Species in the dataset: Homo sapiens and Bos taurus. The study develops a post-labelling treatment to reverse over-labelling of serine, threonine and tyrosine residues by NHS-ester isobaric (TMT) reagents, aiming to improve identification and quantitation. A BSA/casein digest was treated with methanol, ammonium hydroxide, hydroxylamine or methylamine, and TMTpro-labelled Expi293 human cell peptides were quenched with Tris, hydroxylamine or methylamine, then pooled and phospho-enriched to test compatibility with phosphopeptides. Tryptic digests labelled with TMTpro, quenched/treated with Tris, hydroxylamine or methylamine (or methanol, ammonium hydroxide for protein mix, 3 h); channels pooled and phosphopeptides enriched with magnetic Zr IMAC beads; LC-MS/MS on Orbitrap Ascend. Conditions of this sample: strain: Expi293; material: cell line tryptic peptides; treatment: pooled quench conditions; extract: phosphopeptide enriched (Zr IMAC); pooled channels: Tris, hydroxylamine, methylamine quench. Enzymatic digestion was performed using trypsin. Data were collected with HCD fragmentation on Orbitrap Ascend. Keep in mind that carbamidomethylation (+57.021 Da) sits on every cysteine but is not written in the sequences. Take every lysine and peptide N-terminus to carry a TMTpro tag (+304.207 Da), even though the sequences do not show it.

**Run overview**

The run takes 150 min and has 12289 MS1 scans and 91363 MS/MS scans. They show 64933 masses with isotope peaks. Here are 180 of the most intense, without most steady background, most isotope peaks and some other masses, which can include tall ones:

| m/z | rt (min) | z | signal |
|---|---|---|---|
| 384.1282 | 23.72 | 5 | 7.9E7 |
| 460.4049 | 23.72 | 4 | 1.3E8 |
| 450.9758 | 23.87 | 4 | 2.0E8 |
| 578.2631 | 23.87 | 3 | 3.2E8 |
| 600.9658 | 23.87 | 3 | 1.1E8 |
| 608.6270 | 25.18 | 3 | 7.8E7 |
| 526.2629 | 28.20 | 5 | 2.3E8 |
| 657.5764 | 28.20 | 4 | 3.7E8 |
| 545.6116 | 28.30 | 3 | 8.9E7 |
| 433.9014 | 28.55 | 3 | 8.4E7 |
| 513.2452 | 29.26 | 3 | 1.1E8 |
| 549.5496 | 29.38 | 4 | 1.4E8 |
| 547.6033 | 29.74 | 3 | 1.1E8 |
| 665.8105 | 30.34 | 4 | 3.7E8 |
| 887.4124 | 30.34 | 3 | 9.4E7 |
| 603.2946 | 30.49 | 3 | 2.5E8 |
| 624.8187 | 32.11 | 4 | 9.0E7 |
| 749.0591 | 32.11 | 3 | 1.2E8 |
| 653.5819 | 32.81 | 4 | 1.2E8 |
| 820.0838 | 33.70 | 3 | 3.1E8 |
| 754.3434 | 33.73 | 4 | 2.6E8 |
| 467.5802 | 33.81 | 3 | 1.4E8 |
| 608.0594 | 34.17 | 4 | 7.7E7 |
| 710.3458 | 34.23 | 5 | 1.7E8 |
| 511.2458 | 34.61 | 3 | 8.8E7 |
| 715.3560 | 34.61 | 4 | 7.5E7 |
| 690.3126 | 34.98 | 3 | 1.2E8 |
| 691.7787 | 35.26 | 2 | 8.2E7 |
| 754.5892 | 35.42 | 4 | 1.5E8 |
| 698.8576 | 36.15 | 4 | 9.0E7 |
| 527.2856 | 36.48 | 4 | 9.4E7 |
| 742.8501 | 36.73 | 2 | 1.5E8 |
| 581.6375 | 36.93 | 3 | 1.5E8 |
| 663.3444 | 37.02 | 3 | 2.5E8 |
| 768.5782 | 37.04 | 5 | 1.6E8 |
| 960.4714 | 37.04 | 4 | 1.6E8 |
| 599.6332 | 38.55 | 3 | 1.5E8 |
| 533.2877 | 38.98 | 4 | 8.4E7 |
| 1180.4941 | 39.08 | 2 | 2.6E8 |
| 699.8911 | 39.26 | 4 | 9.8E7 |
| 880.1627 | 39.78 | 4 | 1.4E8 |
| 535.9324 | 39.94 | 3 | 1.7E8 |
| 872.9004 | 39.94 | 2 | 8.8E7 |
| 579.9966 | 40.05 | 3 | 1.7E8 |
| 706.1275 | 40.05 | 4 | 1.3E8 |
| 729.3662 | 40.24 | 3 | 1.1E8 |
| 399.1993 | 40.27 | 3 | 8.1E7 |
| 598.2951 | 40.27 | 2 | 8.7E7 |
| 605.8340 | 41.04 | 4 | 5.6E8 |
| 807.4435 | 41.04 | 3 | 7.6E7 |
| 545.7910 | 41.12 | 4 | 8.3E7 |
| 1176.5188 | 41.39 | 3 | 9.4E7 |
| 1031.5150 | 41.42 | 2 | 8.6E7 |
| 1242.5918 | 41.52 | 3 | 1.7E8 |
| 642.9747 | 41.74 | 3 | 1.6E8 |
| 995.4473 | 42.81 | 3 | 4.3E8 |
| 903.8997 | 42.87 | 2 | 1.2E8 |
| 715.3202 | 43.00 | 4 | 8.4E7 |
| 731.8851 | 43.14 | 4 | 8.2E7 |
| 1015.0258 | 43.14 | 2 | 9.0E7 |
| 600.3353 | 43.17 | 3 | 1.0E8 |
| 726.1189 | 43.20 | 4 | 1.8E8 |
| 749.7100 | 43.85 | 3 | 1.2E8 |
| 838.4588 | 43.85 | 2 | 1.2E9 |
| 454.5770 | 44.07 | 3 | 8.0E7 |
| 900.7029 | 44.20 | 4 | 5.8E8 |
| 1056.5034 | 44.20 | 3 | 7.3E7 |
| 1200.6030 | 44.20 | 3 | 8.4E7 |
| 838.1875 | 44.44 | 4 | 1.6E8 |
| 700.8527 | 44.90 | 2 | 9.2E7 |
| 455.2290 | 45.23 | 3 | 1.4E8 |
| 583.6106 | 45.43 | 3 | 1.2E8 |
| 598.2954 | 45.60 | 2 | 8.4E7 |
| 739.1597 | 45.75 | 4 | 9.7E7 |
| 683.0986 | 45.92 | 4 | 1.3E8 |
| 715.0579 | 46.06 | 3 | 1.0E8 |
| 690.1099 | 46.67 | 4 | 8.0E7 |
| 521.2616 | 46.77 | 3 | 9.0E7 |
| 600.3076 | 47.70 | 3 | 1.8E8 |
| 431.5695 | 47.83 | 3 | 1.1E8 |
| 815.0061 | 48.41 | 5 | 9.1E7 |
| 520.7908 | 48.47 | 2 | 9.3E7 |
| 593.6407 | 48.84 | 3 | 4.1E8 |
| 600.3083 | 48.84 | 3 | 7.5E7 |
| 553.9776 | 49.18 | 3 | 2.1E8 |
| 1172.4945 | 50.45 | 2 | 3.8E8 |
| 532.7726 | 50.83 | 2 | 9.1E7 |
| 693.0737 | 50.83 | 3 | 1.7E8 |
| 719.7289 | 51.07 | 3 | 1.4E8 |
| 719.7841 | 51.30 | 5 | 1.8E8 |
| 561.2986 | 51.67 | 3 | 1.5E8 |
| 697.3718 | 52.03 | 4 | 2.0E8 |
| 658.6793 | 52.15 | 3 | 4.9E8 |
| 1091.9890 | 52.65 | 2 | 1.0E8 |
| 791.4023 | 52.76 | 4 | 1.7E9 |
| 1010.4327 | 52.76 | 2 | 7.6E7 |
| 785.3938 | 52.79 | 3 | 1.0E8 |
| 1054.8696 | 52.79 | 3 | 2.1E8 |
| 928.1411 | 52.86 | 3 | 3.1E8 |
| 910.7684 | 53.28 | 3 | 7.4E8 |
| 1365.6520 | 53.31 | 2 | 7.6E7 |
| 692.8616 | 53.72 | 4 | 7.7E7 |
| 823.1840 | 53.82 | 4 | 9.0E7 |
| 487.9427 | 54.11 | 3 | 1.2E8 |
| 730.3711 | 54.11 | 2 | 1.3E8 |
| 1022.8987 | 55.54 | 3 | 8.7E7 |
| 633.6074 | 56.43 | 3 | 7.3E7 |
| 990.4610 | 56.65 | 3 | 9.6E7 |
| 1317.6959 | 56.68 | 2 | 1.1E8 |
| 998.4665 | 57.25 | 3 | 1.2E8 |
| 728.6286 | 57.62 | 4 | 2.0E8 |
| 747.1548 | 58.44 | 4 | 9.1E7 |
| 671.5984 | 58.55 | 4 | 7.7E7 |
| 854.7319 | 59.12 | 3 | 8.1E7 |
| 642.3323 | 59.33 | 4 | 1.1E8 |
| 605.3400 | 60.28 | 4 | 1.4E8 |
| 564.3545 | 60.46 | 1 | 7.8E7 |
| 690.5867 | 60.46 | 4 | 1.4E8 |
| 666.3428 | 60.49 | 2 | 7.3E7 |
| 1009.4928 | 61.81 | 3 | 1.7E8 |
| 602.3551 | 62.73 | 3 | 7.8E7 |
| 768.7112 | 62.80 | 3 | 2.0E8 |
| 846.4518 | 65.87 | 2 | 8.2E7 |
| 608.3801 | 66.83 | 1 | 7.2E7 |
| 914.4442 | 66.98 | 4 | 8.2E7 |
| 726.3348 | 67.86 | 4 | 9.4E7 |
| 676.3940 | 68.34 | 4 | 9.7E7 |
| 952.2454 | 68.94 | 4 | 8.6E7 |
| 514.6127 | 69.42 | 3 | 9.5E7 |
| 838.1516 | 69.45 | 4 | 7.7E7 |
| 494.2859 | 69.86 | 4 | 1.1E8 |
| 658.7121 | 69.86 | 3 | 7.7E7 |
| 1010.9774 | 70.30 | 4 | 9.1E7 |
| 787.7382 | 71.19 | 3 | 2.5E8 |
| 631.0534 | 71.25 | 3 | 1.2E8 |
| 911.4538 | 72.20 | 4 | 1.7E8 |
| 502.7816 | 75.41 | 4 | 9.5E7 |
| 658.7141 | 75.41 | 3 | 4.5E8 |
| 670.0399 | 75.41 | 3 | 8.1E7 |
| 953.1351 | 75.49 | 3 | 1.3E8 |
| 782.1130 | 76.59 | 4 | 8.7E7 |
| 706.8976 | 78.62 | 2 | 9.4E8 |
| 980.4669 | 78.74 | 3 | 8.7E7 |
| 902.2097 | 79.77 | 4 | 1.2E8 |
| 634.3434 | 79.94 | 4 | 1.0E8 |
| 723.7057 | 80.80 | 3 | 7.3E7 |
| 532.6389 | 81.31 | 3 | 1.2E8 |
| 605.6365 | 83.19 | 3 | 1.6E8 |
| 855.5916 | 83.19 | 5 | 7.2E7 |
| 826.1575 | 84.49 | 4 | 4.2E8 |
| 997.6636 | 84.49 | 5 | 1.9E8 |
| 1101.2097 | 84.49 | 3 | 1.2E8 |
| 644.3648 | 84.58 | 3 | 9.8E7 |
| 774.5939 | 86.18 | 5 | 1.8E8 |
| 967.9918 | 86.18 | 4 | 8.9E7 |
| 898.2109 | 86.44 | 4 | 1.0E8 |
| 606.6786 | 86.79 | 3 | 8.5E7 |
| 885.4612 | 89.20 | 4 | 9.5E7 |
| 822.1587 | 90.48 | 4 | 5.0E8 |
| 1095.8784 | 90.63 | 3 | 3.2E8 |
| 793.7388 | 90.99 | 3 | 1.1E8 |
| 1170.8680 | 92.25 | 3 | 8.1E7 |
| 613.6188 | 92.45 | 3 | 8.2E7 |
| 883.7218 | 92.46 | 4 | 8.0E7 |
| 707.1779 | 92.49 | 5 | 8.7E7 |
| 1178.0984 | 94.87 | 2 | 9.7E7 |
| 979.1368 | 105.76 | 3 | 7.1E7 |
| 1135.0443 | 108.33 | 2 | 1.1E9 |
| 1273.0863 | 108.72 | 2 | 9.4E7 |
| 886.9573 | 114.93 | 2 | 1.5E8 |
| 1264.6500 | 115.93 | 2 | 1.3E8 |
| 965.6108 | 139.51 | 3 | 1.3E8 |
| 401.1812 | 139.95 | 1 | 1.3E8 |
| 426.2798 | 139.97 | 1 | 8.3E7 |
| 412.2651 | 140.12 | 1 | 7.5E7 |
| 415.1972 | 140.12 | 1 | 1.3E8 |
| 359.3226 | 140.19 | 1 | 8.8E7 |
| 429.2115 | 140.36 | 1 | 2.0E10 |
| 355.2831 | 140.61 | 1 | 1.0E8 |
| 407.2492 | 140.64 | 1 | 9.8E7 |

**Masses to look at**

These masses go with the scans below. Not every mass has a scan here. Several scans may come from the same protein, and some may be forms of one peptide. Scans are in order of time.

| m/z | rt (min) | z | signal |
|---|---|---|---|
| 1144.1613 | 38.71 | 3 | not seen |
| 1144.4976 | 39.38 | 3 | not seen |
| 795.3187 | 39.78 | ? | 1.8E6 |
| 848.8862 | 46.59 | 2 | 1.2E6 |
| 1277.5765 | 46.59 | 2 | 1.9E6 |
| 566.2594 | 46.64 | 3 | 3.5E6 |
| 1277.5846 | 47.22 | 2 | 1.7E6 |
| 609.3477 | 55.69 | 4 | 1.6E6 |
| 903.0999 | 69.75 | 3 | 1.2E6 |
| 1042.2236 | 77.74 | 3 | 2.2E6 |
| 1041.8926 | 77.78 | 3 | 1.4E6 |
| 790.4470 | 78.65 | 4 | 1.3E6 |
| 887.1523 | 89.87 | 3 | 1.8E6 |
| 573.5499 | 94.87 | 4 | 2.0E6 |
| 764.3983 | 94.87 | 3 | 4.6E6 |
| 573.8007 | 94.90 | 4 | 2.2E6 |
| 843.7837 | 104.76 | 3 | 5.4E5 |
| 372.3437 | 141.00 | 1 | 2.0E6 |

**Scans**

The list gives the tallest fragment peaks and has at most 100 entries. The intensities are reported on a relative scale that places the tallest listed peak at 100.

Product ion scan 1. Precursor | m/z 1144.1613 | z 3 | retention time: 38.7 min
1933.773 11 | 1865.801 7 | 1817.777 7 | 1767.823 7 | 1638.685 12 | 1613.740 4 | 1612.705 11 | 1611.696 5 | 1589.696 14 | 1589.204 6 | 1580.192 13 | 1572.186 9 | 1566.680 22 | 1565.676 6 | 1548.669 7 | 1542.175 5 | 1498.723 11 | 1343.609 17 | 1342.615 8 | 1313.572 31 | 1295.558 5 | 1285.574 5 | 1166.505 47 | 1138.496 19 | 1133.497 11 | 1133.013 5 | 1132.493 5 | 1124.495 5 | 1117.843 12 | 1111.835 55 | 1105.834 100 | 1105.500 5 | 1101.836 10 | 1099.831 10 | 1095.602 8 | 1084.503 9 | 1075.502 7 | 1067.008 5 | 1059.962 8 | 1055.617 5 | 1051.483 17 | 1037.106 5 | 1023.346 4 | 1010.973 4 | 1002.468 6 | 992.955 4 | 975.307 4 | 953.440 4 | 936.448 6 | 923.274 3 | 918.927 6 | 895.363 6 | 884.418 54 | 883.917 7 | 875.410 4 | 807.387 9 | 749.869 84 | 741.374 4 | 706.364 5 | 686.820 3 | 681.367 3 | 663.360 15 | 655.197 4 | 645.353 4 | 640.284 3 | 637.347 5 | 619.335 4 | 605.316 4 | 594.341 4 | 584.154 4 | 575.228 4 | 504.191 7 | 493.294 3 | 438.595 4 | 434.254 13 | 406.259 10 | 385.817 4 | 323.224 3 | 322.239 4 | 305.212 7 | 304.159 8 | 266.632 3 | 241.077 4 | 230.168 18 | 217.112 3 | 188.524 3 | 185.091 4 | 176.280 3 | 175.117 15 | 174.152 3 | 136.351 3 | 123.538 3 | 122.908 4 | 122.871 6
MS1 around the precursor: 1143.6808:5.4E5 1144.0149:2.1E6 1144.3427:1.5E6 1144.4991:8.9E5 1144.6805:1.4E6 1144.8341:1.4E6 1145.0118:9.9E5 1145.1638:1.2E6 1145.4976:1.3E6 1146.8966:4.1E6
Match: EGNTTEDDFPSS[Phospho]PGNGNKSSNSSEER
Assignment confidence: moderate, 65%
Could also be: EGNTTEDDFPS[Phospho]SPGNGNKSSNSSEER (very weak, 25%)
Positional isomers that this scan does not fully resolve.
Assigned peaks for the leading candidate:
175.117	y1 +R
304.159	y2 +E
895.363	y8
1498.723	y11 +GNK
749.869	y11++
883.917	y14++ +PGN
434.254	b1 +E
605.316	b3 +GN
706.364	b4 +T
936.448	b6 +TE
1051.483	b7 +D
1166.505	b8 +D
1313.572	b9 +F
875.410	y14-NH3++
1124.495	y18-NH3++
1295.558	b9-H2O
1566.680	b12-H3PO4
406.259	a1
1285.574	a9
1138.496	precursor-NH3+++
305.212	cleaved tag

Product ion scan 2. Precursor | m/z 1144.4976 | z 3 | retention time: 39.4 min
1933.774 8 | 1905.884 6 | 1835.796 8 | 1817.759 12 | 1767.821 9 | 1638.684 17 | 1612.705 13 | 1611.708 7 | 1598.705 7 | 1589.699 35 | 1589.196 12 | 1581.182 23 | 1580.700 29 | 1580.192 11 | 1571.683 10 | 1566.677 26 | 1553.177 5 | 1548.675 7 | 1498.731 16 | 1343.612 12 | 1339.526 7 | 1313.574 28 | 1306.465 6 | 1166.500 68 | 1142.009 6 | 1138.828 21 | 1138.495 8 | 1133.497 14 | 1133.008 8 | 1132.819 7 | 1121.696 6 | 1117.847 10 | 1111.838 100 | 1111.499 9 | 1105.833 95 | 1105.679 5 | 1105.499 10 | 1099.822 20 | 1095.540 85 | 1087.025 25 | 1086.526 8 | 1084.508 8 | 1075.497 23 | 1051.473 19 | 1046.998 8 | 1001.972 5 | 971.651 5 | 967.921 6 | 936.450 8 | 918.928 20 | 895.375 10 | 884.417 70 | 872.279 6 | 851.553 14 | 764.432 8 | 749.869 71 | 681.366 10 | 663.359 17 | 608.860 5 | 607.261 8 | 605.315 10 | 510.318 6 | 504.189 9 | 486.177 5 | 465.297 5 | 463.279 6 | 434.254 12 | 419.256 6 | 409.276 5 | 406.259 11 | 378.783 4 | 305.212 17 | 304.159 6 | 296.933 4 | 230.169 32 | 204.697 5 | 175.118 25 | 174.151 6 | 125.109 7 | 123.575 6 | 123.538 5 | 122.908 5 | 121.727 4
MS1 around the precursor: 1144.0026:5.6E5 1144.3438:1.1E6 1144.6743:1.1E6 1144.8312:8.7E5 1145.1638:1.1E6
Match: EGNTTEDDFPS[Phospho]SPGN[Deamidated]GNKSSNSSEER
Assignment confidence: strong, 90%
Could also be: none
Assigned peaks:
175.118	y1 +R
304.159	y2 +E
607.261	y5 +SSE
895.375	y8 +SSN
1498.731	y11 +GNK
749.869	y11++
1767.821	y14 +PGN[Deamidated]
884.417	y14++
1133.497	y18++
434.254	b1 +E
605.315	b3 +GN
936.450	b6 +TTE
1051.473	b7 +D
1166.500	b8 +D
1313.574	b9 +F
1933.774	b15
918.928	y15-H2O++
1084.508	y18-H3PO4++
1142.009	y19-H3PO4++
1566.677	b12-H3PO4
1835.796	b15-H3PO4
1580.192	b25-H3PO4++
406.259	a1
463.279	a2
1111.838	precursor-H3PO4+++
1138.495	precursor-H2O+++
1138.828	precursor-NH3+++
305.212	cleaved tag
1580.700	b25-H3PO4++ 13C

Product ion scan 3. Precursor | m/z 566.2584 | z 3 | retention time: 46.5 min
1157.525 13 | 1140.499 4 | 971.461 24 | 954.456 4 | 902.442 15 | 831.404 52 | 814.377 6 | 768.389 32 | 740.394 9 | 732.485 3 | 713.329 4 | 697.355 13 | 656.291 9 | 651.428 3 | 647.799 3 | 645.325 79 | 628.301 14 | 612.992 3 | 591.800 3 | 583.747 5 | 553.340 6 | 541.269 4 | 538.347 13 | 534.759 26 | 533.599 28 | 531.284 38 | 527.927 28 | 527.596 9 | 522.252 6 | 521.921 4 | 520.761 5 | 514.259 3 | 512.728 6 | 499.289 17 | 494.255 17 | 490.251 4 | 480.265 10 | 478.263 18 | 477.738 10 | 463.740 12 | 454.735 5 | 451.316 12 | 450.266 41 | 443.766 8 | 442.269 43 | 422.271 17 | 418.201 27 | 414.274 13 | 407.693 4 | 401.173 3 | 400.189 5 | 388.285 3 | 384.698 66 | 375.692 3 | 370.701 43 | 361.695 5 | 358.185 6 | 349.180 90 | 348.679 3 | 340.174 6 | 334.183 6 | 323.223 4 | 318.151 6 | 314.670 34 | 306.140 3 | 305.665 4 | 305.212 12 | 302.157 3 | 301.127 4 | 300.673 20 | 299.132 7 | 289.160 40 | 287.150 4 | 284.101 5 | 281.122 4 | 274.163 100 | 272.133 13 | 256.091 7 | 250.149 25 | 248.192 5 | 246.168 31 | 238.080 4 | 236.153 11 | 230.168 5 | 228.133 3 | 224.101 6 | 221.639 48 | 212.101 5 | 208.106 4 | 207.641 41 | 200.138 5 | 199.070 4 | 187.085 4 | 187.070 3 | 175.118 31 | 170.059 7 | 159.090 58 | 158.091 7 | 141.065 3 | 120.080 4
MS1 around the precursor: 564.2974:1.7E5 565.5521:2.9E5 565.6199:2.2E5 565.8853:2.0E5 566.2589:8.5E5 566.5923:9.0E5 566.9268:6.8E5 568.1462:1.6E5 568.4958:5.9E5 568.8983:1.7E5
Match: HGES[Phospho]AWNLENR
Assignment confidence: very strong, 99%
Could also be: none
Assigned peaks:
175.118	y1 +R
289.160	y2 +N
418.201	y3 +E
531.284	y4 +L
645.325	y5 +N
831.404	y6 +W
902.442	y7 +A
442.269	b1 +H
221.639	b1++
499.289	b2 +G
250.149	b2++
314.670	b3++ +E
583.747	b7++
158.091	y1-NH3
272.133	y2-NH3
400.189	y3-H2O
401.173	y3-NH3
514.259	y4-NH3
628.301	y5-NH3
814.377	y6-NH3
407.693	y6-NH3++
971.461	y8-H3PO4
1157.525	y10-H3PO4
305.665	b3-H2O++
697.355	b4-H3PO4
349.180	b4-H3PO4++
768.389	b5-H3PO4
384.698	b5-H3PO4++
477.738	b6-H3PO4++
534.759	b7-H3PO4++
414.274	a1
533.599	precursor-H3PO4+++
187.070	int GE
200.138	int NL-CO
228.133	int NL
301.127	int WN
159.090	immonium W
305.212	cleaved tag

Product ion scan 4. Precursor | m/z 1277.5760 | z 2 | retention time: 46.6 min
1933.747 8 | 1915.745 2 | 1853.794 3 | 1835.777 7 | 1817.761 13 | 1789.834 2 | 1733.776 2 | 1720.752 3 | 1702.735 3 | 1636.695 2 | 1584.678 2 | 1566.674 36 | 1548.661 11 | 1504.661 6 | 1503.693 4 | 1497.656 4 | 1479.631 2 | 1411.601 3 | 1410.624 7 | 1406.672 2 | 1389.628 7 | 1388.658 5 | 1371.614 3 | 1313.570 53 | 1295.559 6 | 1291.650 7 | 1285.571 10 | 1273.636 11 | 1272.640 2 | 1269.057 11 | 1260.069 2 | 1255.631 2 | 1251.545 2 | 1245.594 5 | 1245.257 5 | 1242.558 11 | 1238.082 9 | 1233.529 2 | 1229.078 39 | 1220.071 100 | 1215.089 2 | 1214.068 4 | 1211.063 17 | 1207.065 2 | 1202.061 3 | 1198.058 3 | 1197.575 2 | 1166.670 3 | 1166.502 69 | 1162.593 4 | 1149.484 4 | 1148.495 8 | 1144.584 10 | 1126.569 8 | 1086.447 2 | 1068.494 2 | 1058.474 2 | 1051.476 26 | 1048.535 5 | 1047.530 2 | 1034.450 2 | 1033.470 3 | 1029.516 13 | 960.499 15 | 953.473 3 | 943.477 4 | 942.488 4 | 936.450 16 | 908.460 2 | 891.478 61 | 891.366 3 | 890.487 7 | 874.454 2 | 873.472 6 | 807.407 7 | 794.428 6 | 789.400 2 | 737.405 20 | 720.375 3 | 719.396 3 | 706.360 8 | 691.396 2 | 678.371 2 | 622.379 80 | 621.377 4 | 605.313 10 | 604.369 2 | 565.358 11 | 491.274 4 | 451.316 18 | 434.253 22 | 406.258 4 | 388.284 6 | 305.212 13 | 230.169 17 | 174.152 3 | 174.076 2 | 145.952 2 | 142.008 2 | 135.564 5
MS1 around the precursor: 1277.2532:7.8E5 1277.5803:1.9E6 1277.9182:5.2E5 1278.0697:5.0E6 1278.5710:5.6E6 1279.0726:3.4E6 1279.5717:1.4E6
Relative to scan 2, the neutral mass is about 877.33 Da lighter. The peaks in common include that scan's b1, b3, b6, b7, b8 and b9. Shifted by that mass: that scan's y14 to 890.487 (y6 here).
Match: EGNTTEDDFPSS[Phospho]PGNGNK
Assignment confidence: strong, 90%
Could also be: EGNTTEDDFPS[Phospho]SPGNGNK (very weak, 10%)
Positional isomers that this scan does not fully resolve.
Assigned peaks for the leading candidate:
451.316	y1 +K
565.358	y2 +N
622.379	y3 +G
890.487	y6 +PGN
434.253	b1 +E
491.274	b2 +G
605.313	b3 +N
706.360	b4 +T
807.407	b5 +T
936.450	b6 +E
1051.476	b7 +D
1166.502	b8 +D
1313.570	b9 +F
1410.624	b10 +P
1497.656	b11 +S
604.369	y3-H2O
719.396	y4-NH3
873.472	y6-NH3
1371.614	y10-NH3
789.400	b5-H2O
1033.470	b7-H2O
1034.450	b7-NH3
1148.495	b8-H2O
1149.484	b8-NH3
1295.559	b9-H2O
1479.631	b11-H2O
1566.674	b12-H3PO4
1720.752	b14-H3PO4
1915.745	b15-NH3
406.258	a1
678.371	a4
908.460	a6
1285.571	a9
1269.057	precursor-NH3++
305.212	cleaved tag

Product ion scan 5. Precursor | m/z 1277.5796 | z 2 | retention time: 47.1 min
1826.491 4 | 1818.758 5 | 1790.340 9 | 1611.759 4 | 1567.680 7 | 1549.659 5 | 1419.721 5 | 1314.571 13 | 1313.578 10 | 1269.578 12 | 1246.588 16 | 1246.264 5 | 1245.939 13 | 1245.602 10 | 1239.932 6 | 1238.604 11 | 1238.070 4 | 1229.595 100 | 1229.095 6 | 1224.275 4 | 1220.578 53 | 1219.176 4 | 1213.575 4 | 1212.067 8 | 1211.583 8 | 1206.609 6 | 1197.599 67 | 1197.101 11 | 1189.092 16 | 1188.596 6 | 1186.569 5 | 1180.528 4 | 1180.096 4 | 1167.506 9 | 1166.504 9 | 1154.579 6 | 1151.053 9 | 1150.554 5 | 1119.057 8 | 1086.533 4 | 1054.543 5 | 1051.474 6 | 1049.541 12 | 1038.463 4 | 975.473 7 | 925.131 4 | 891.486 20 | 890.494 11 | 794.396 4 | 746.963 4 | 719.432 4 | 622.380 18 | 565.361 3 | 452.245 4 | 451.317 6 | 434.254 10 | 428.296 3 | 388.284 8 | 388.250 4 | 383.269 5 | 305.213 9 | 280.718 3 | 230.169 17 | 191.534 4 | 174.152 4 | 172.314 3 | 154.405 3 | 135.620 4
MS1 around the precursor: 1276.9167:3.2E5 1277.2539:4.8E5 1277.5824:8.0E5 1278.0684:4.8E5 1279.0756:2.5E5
The same precursor as scan 4. Shared peaks include that scan's b1, b7, b8, b9, y1, y2, y3 and y6.
Match: EGNTTEDDFPSS[Phospho]PGNGNK
Assignment confidence: moderate, 65%
Could also be: EGNTTEDDFPS[Phospho]SPGNGNK (very weak, 25%)
Positional isomers that this scan does not fully resolve.
Assigned peaks for the leading candidate:
451.317	y1 +K
565.361	y2 +N
622.380	y3 +G
890.494	y6 +PGN
434.254	b1 +E
1051.474	b7
1166.504	b8 +D
1313.578	b9 +F
305.213	cleaved tag
1167.506	b8 13C
1314.571	b9 13C

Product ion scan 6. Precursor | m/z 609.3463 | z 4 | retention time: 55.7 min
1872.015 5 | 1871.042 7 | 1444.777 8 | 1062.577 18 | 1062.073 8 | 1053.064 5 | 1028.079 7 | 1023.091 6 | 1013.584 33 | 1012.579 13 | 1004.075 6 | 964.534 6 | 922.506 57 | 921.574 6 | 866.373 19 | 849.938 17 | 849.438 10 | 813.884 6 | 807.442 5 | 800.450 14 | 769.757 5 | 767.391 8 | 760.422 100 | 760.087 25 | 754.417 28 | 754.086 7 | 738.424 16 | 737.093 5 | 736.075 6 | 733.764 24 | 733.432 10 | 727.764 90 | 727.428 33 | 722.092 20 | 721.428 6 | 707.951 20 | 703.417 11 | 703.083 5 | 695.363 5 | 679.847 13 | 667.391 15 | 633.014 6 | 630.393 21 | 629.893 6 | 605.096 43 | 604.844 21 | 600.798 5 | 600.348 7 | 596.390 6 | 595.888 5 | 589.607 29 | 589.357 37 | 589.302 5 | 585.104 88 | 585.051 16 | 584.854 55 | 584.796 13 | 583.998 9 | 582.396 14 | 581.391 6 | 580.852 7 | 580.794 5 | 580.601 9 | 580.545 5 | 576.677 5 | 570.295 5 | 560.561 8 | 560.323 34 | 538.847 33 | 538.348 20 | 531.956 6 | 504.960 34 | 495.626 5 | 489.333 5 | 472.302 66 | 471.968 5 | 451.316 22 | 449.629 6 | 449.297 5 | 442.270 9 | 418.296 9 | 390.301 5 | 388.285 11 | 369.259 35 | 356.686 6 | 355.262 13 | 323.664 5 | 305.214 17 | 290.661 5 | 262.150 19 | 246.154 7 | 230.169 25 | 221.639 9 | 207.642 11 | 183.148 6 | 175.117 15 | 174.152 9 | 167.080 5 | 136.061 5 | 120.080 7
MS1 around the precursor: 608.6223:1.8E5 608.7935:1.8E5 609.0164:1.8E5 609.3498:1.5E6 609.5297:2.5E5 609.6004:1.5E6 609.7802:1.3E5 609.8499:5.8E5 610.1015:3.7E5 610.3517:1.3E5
Match: KPLEIRS[Phospho]PSAESK
Assignment confidence: very strong, 98%
Could also be: none
Assigned peaks:
451.316	y1 +K
538.348	y2 +S
667.391	y3 +E
738.424	y4 +A
922.506	y6 +PS
679.847	y9++ +IRS[Phospho]
849.438	y12++ +PLE
369.259	b1++ +K
538.847	b4++ +PLE
449.297	b6+++ +IR
504.960	b7+++ +S[Phospho]
633.014	b11+++
807.442	y5-H2O
800.450	y12-H3PO4++
707.951	b7-H3PO4++
584.854	precursor-H3PO4++++
604.844	precursor-H2O++++
605.096	precursor-NH3++++
305.214	cleaved tag
449.629	b6+++ 13C
585.104	precursor-H3PO4++++ 13C
849.938	y12++ 13C

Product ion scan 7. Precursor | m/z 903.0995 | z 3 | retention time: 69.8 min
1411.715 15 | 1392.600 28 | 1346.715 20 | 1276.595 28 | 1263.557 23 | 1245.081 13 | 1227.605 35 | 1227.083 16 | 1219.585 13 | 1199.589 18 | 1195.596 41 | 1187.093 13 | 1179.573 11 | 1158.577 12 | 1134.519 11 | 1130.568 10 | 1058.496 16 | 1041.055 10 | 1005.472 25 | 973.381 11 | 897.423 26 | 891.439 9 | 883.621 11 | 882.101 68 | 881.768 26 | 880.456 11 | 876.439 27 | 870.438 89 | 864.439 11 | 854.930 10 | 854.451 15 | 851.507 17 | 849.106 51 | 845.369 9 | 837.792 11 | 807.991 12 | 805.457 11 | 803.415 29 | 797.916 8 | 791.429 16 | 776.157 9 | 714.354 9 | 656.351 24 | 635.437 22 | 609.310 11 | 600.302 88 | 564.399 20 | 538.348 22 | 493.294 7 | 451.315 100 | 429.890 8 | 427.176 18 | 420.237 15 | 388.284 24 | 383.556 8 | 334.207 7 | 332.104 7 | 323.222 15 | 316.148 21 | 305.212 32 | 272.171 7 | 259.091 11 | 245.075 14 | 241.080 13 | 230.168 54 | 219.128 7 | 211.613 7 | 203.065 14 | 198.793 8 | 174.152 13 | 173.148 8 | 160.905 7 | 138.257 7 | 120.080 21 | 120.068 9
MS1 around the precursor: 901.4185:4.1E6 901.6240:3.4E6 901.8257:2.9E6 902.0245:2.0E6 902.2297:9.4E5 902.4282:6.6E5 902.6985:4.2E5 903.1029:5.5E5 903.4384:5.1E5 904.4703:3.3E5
Match: DNTRPGANS[Phospho]PEM[Oxidation]WSEAIK
Assignment confidence: strong, 90%
Could also be: none
Assigned peaks:
451.315	y1 +K
564.399	y2 +I
635.437	y3 +A
851.507	y5 +SE
420.237	b1 +D
791.429	b4 +NTR
1130.568	b8
1346.715	y9-CH4SO
1199.589	b9-H3PO4
600.302	b9-H3PO4++
870.438	precursor-H3PO4+++
881.768	precursor-CH4SO+++
897.423	precursor-NH3+++
305.212	cleaved tag
882.101	precursor-CH4SO+++ 13C

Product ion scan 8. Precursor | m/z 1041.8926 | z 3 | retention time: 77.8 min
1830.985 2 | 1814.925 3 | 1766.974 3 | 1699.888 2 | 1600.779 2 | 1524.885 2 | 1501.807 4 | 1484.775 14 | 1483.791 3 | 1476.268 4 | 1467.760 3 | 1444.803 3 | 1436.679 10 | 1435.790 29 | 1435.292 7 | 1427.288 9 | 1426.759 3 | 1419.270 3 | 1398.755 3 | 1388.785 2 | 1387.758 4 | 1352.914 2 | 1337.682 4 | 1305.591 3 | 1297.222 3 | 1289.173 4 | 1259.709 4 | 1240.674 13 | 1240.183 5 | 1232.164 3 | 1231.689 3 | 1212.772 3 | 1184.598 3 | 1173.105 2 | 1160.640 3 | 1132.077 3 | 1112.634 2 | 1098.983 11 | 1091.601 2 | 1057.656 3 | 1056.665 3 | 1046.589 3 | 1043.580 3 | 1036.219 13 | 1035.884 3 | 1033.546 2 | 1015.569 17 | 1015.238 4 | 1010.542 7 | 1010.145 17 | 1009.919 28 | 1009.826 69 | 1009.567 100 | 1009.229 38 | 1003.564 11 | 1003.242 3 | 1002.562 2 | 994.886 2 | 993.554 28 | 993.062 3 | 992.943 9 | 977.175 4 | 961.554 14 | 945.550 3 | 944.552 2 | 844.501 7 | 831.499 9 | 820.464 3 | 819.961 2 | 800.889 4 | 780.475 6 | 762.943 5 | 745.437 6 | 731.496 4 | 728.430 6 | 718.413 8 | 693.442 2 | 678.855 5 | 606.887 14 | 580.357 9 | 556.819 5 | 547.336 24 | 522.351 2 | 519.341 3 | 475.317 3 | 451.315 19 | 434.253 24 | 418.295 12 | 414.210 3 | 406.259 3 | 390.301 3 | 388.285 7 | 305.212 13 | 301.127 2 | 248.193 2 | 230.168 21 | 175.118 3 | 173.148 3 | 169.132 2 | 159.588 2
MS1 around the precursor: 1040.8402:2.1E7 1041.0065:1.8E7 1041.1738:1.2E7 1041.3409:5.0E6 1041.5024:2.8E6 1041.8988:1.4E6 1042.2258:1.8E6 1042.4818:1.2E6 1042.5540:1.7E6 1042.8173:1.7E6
Match: ELPTVTTNVQNS[Phospho]QDKSIEK
Assignment confidence: very strong, 99%
Could also be: none
Assigned peaks:
451.315	y1 +K
580.357	y2 +E
693.442	y3 +I
780.475	y4 +S
1212.772	y5 +K
606.887	y5++
728.430	y7++ +QD
1289.173	y17++
434.253	b1 +E
547.336	b2 +L
745.437	b4 +PT
844.501	b5 +V
945.550	b6 +T
1046.589	b7 +T
1160.640	b8 +N
1259.709	b9 +V
1387.758	b10 +Q
1501.807	b11 +N
1524.885	y8-H3PO4
762.943	y8-H3PO4++
819.961	y9-H3PO4++
1766.974	y10-H3PO4
1091.601	y14-H3PO4++
1132.077	y14-NH3++
1240.183	y17-H3PO4++
1483.791	b11-H2O
1484.775	b11-NH3
406.259	a1
519.341	a2
1009.229	precursor-H3PO4+++
1035.884	precursor-H2O+++
1036.219	precursor-NH3+++
305.212	cleaved tag
820.464	y9-H3PO4++ 13C
1009.567	precursor-H3PO4+++ 13C

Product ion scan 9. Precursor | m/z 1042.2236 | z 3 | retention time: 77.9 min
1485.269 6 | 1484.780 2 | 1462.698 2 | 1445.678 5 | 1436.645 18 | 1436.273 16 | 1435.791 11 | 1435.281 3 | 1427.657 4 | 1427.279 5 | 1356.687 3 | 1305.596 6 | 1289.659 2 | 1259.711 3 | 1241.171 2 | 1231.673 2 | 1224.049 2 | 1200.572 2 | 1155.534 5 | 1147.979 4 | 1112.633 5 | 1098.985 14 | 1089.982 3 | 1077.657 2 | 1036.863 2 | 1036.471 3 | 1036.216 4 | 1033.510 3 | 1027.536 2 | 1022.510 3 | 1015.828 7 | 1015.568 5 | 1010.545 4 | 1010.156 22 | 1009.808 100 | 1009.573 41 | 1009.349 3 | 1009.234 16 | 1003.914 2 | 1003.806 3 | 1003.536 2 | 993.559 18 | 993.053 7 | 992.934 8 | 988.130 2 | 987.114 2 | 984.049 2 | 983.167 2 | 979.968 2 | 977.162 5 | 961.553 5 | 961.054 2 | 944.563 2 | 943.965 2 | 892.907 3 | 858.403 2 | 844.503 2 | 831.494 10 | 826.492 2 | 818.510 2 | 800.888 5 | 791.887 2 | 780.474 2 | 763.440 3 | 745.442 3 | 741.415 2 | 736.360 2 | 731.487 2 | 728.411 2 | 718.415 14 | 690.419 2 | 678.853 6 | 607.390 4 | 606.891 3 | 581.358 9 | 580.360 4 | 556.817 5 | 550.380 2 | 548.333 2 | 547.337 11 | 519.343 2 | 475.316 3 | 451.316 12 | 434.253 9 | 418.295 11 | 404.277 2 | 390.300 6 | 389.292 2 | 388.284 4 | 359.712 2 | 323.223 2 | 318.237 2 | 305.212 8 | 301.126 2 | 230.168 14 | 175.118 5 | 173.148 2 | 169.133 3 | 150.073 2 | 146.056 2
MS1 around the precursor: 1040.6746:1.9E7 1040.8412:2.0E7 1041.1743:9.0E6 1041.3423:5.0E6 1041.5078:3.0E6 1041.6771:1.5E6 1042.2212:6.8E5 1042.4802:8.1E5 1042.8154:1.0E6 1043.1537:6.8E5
Match: ELPTVTTNVQNS[Phospho]QDKSIEK via the M+1 peak
Assignment confidence: weak, 60%
Could also be: ELPTVTTNVQN[Deamidated]S[Phospho]QDKSIEK (very weak, 10%); ELPTVT[Phospho]TNVQNSQDKSIEK via the M+1 peak (very weak, 5%); another sequence or form (very weak, 25%)
Assigned peaks for the leading candidate:
451.316	y1 +K
580.360	y2 +E
780.474	y4 +SI
606.891	y5++ +K
434.253	b1 +E
547.337	b2 +L
745.442	b4 +PT
844.503	b5 +V
1259.711	b9
763.440	y4-NH3
826.492	b5-H2O
1484.780	b11-NH3
519.343	a2
1009.234	precursor-H3PO4+++
1036.216	precursor-NH3+++
305.212	cleaved tag
581.358	y2 13C
607.390	y5++ 13C
1009.573	precursor-H3PO4+++ 13C

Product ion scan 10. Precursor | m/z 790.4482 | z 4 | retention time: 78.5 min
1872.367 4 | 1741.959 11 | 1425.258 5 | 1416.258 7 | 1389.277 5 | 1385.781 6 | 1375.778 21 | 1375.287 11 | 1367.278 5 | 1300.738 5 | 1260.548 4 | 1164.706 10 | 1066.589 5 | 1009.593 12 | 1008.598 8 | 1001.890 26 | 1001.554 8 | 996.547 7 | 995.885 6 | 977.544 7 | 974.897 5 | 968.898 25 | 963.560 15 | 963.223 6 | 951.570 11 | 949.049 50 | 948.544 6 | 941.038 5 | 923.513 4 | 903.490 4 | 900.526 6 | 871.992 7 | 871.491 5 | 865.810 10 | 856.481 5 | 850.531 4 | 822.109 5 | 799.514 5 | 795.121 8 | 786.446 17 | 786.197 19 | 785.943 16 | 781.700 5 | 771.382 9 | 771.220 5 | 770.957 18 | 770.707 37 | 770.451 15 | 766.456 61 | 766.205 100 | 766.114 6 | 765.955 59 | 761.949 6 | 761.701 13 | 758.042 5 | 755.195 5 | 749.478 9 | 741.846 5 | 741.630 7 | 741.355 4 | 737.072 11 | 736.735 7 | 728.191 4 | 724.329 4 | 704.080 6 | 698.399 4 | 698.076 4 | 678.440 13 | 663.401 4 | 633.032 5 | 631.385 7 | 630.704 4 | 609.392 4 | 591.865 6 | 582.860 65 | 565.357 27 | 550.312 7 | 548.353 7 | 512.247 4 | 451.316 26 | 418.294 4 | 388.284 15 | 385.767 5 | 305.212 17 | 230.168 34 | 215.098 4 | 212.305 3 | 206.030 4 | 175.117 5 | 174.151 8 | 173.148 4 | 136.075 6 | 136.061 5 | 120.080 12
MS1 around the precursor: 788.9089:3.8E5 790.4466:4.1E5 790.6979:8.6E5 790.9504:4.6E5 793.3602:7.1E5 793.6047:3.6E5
Match: SGTLKS[Phospho]PPKGFDTTAINK
Assignment confidence: very strong, 99%
Could also be: none
Assigned peaks:
451.316	y1 +K
565.357	y2 +N
678.440	y3 +I
749.478	y4 +A
850.531	y5 +T
951.570	y6 +T
1066.589	y7 +D
900.526	y11++
949.049	y12++ +P
633.032	y12+++
550.312	b3 +SGT
663.401	b4 +L
548.353	b5++ +K
698.399	b11+++
736.735	b12+++ +D
903.490	b17+++
1164.706	b6-H3PO4
582.860	b6-H3PO4++
631.385	b7-H3PO4++
765.955	precursor-H3PO4++++
785.943	precursor-H2O++++
786.197	precursor-NH3++++
120.080	immonium F
305.212	cleaved tag
737.072	b12+++ 13C
766.205	precursor-H3PO4++++ 13C
766.456	precursor-H3PO4++++ 13C2
786.446	precursor-NH3++++ 13C

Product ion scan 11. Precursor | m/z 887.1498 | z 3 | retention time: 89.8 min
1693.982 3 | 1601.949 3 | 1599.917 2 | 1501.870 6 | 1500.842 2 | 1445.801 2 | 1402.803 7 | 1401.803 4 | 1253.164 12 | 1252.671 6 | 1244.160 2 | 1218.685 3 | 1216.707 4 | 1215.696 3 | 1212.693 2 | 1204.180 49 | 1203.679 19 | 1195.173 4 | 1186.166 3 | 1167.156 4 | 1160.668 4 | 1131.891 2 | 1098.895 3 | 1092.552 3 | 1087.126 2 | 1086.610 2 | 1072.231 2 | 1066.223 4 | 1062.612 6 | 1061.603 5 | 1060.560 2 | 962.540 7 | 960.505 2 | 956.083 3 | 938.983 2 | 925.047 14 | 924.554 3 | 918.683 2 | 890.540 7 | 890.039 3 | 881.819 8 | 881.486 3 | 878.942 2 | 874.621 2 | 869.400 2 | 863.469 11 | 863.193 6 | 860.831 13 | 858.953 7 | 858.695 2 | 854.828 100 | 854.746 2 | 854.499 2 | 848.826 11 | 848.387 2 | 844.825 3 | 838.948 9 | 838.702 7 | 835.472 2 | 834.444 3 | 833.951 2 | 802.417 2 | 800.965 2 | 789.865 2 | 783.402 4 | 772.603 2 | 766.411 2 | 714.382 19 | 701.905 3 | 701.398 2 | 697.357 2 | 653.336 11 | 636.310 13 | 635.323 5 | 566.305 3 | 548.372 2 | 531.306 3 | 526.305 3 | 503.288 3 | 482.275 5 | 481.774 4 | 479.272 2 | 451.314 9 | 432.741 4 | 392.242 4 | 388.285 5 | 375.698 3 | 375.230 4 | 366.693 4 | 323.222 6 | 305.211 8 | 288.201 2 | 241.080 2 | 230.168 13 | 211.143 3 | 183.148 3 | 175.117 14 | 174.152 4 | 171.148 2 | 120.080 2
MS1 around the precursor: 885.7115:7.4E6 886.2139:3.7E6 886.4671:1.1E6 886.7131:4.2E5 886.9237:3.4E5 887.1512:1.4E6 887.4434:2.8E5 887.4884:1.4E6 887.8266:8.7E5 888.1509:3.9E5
Match: SSSSPLVVVSVKS[Phospho]PNQSLR
Assignment confidence: very strong, 99%
Could also be: none
Assigned peaks:
175.117	y1 +R
288.201	y2 +L
375.230	y3 +S
503.288	y4 +Q
714.382	y6 +PN
392.242	b1 +S
479.272	b2 +S
566.305	b3 +S
653.336	b4 +S
863.469	b6 +PL
962.540	b7 +V
1061.603	b8 +V
1160.668	b9 +V
890.039	b12++ +SVK
697.357	y6-NH3
783.402	y7-H3PO4
1215.696	y8-H3PO4
1401.803	y10-H3PO4
701.398	y10-H3PO4++
1599.917	y12-H3PO4
635.323	b4-H2O
924.554	b13-H3PO4++
835.472	a6
854.499	precursor-H3PO4+++
305.211	cleaved tag
890.540	b12++ 13C
1062.612	b8 13C
1216.707	y8-H3PO4 13C

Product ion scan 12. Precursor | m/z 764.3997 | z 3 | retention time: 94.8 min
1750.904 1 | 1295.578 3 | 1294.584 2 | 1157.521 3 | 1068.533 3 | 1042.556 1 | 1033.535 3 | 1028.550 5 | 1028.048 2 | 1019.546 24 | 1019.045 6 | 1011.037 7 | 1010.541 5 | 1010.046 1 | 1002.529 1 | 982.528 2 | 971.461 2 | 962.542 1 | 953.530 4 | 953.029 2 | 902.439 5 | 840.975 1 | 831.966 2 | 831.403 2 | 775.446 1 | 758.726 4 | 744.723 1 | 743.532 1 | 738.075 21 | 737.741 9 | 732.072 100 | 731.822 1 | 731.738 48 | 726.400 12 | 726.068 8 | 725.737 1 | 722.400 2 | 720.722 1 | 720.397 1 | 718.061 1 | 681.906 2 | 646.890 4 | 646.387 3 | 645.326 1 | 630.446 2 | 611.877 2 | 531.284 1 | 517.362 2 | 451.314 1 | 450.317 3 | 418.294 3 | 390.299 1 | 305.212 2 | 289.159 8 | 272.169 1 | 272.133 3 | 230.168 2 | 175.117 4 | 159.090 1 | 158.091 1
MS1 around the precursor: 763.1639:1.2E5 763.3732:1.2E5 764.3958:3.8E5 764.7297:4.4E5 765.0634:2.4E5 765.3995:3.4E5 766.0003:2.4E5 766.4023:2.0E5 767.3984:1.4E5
Compared with scan 3, the neutral mass is about 594.42 Da heavier. The peaks in common include that scan's y1, y2, y4, y5, y6 and y7. Shifted by that mass, divided by the ion's charge: scan 3's b3++ to 611.877 (b8++ here).
Match: LVLIRHGES[Phospho]AWNLENR
Assignment confidence: very strong, 99%
Could also be: none
Assigned peaks:
175.117	y1 +R
289.159	y2 +N
531.284	y4 +LE
645.326	y5 +N
831.403	y6 +W
902.439	y7 +A
418.294	b1 +L
517.362	b2 +V
630.446	b3 +L
743.532	b4 +I
450.317	b5++ +R
611.877	b8++ +HGE
158.091	y1-NH3
272.133	y2-NH3
971.461	y8-H3PO4
1157.521	y10-H3PO4
1294.584	y11-H3PO4
646.387	b9-H3PO4++
681.906	b10-H3PO4++
831.966	b12-H3PO4++
953.029	b14-H3PO4++
1010.046	b15-H3PO4++
390.299	a1
731.738	precursor-H3PO4+++
758.726	precursor-NH3+++
159.090	immonium W
305.212	cleaved tag
646.890	b9-H3PO4++ 13C
732.072	precursor-H3PO4+++ 13C
1295.578	y11-H3PO4 13C

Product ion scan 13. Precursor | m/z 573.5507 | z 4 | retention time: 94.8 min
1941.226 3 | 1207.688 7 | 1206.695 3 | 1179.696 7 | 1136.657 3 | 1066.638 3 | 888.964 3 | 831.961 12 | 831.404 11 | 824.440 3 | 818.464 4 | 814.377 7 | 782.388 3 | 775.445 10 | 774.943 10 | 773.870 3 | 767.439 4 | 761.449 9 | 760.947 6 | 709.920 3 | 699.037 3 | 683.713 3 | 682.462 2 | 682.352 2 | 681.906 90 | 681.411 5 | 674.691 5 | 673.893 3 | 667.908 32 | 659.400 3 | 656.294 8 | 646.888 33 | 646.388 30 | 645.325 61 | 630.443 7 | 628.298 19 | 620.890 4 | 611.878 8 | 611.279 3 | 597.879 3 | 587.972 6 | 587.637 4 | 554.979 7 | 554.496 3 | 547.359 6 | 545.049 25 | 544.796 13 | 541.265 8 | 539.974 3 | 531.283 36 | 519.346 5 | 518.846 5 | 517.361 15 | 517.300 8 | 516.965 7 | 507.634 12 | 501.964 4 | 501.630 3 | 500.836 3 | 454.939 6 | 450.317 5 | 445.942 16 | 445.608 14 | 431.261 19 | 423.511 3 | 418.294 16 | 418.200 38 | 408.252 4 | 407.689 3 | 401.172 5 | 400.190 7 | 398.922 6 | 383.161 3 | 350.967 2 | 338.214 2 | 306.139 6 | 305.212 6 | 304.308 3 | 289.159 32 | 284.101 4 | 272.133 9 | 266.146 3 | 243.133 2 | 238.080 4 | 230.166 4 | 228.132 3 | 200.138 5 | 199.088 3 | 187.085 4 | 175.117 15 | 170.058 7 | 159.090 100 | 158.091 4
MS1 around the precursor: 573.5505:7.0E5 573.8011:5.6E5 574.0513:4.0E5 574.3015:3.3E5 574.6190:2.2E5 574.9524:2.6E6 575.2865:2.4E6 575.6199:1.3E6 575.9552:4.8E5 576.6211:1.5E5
Same neutral mass as scan 12, at another charge and at about the same time. The peaks in common include that scan's b3, b5++, b8++, y1, y2, y4, y5 and y6.
Match: LVLIRHGES[Phospho]AWNLENR
Assignment confidence: very strong, 99%
Could also be: none
Assigned peaks:
175.117	y1 +R
289.159	y2 +N
418.200	y3 +E
531.283	y4 +L
266.146	y4++
645.325	y5 +N
831.404	y6 +W
418.294	b1 +L
517.361	b2 +V
630.443	b3 +L
450.317	b5++ +IR
518.846	b6++ +H
547.359	b7++ +G
611.878	b8++ +E
408.252	b8+++
587.637	b12+++
158.091	y1-NH3
272.133	y2-NH3
400.190	y3-H2O
401.172	y3-NH3
628.298	y5-NH3
814.377	y6-NH3
407.689	y6-NH3++
782.388	y13-H3PO4++
646.388	b9-H3PO4++
681.906	b10-H3PO4++
774.943	b11-H3PO4++
831.961	b12-H3PO4++
200.138	int NL-CO
228.132	int NL
243.133	int LE
159.090	immonium W
305.212	cleaved tag
519.346	b6++ 13C
587.972	b12+++ 13C
646.888	b9-H3PO4++ 13C
775.445	b11-H3PO4++ 13C

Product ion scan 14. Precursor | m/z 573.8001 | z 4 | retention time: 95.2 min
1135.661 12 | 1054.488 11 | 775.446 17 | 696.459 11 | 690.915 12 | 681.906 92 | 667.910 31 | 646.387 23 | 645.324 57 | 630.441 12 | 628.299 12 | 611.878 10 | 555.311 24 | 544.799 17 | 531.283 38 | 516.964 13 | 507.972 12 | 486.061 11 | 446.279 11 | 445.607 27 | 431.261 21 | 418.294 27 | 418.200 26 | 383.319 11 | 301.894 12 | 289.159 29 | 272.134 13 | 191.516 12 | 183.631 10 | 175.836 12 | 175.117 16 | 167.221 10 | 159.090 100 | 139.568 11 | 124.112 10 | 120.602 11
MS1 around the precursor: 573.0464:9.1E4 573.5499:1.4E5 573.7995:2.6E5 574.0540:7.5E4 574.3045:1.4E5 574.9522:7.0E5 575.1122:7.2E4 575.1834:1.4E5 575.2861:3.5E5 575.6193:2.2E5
Match: LVLIRHGES[Phospho]AWNLENR via the M+1 peak
Assignment confidence: very strong, 99%
Could also be: none
Assigned peaks:
175.117	y1 +R
289.159	y2 +N
418.200	y3 +E
531.283	y4 +L
645.324	y5 +N
418.294	b1 +L
630.441	b3 +VL
611.878	b8++
272.134	y2-NH3
628.299	y5-NH3
646.387	b9-H3PO4++
681.906	b10-H3PO4++
159.090	immonium W

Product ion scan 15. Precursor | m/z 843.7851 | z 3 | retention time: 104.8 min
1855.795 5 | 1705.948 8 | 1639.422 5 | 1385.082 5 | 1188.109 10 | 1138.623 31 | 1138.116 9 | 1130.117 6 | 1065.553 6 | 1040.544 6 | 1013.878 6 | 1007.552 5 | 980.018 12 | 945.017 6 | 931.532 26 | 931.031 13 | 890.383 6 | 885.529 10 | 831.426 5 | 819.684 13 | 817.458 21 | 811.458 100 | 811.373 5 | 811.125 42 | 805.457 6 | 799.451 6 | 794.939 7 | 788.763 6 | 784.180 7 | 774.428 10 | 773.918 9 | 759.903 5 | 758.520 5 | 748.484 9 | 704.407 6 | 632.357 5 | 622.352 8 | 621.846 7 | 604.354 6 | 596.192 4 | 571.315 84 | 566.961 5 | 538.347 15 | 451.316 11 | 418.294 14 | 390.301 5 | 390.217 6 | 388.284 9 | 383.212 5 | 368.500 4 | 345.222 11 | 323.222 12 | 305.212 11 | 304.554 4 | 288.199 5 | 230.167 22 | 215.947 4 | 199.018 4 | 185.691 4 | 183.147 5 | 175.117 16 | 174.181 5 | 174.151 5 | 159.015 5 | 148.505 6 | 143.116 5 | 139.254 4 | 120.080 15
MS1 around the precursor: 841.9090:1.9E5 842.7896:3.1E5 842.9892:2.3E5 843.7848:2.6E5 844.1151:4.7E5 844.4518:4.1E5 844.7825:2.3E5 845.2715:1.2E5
Match: IGS[Phospho]LIDVNQSKDPEGLR
Assignment confidence: strong, 90%
Could also be: none
Assigned peaks:
175.117	y1 +R
288.199	y2 +L
345.222	y3 +G
571.315	y5 +PE
773.918	y11++
418.294	b1 +I
980.018	b12++
885.529	b6-H3PO4
931.031	b12-H3PO4++
390.301	a1
811.125	precursor-H3PO4+++
774.428	int KDPE
305.212	cleaved tag
811.458	precursor-H3PO4+++ 13C
931.532	b12-H3PO4++ 13C

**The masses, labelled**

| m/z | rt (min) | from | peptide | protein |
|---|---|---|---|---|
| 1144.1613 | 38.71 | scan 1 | EGNTTEDDFPSS[Phospho]PGNGNKSSNSSEER (site uncertain) | WTAP |
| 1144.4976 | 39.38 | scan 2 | EGNTTEDDFPS[Phospho]SPGN[Deamidated]GNKSSNSSEER | WTAP |
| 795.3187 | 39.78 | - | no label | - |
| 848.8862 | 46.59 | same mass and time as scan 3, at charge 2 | HGES[Phospho]AWNLENR | PGAM1 |
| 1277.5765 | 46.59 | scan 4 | EGNTTEDDFPSS[Phospho]PGNGNK (site uncertain) | WTAP |
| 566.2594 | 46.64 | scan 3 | HGES[Phospho]AWNLENR | PGAM1 |
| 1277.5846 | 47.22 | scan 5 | EGNTTEDDFPSS[Phospho]PGNGNK (site uncertain) | WTAP |
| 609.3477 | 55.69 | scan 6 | KPLEIRS[Phospho]PSAESK | RAD51AP1 |
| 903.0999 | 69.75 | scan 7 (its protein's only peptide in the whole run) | DNTRPGANS[Phospho]PEM[Oxidation]WSEAIK | DDX1 (rests on one peptide) |
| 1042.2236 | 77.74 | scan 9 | ELPTVTTNVQNS[Phospho]QDKSIEK via the M+1 peak (uncertain) | RAD51AP1, if the peptide is right |
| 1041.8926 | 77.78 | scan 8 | ELPTVTTNVQNS[Phospho]QDKSIEK | RAD51AP1 |
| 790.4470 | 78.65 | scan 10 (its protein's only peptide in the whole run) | SGTLKS[Phospho]PPKGFDTTAINK | ARHGEF7 (rests on one peptide) |
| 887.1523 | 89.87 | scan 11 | SSSSPLVVVSVKS[Phospho]PNQSLR | RAD51AP1 |
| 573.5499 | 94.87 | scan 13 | LVLIRHGES[Phospho]AWNLENR | PGAM1 |
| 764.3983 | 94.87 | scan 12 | LVLIRHGES[Phospho]AWNLENR | PGAM1 |
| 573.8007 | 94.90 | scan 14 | LVLIRHGES[Phospho]AWNLENR via the M+1 peak | PGAM1 |
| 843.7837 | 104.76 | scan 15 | IGS[Phospho]LIDVNQSKDPEGLR | MAGOHB (or a close relative) |
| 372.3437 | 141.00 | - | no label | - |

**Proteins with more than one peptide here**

- Scans 1, 2, 4 and 5: 2 peptides of Pre-mRNA-splicing regulator WTAP (WTAP, Q15007). These scans cover residues 295-320 of its 396 residues.
- Scans 3, 12, 13 and 14: 2 peptides of Phosphoglycerate mutase 1 (PGAM1, P18669). These scans cover residues 6-21 of its 254 residues.
- Scans 6, 8 and 11: 3 peptides of RAD51-associated protein 1 (RAD51AP1, Q96B01). These scans cover residues 109-127, 288-300 and 315-333 of its 352 residues. Scan 9 may belong here too.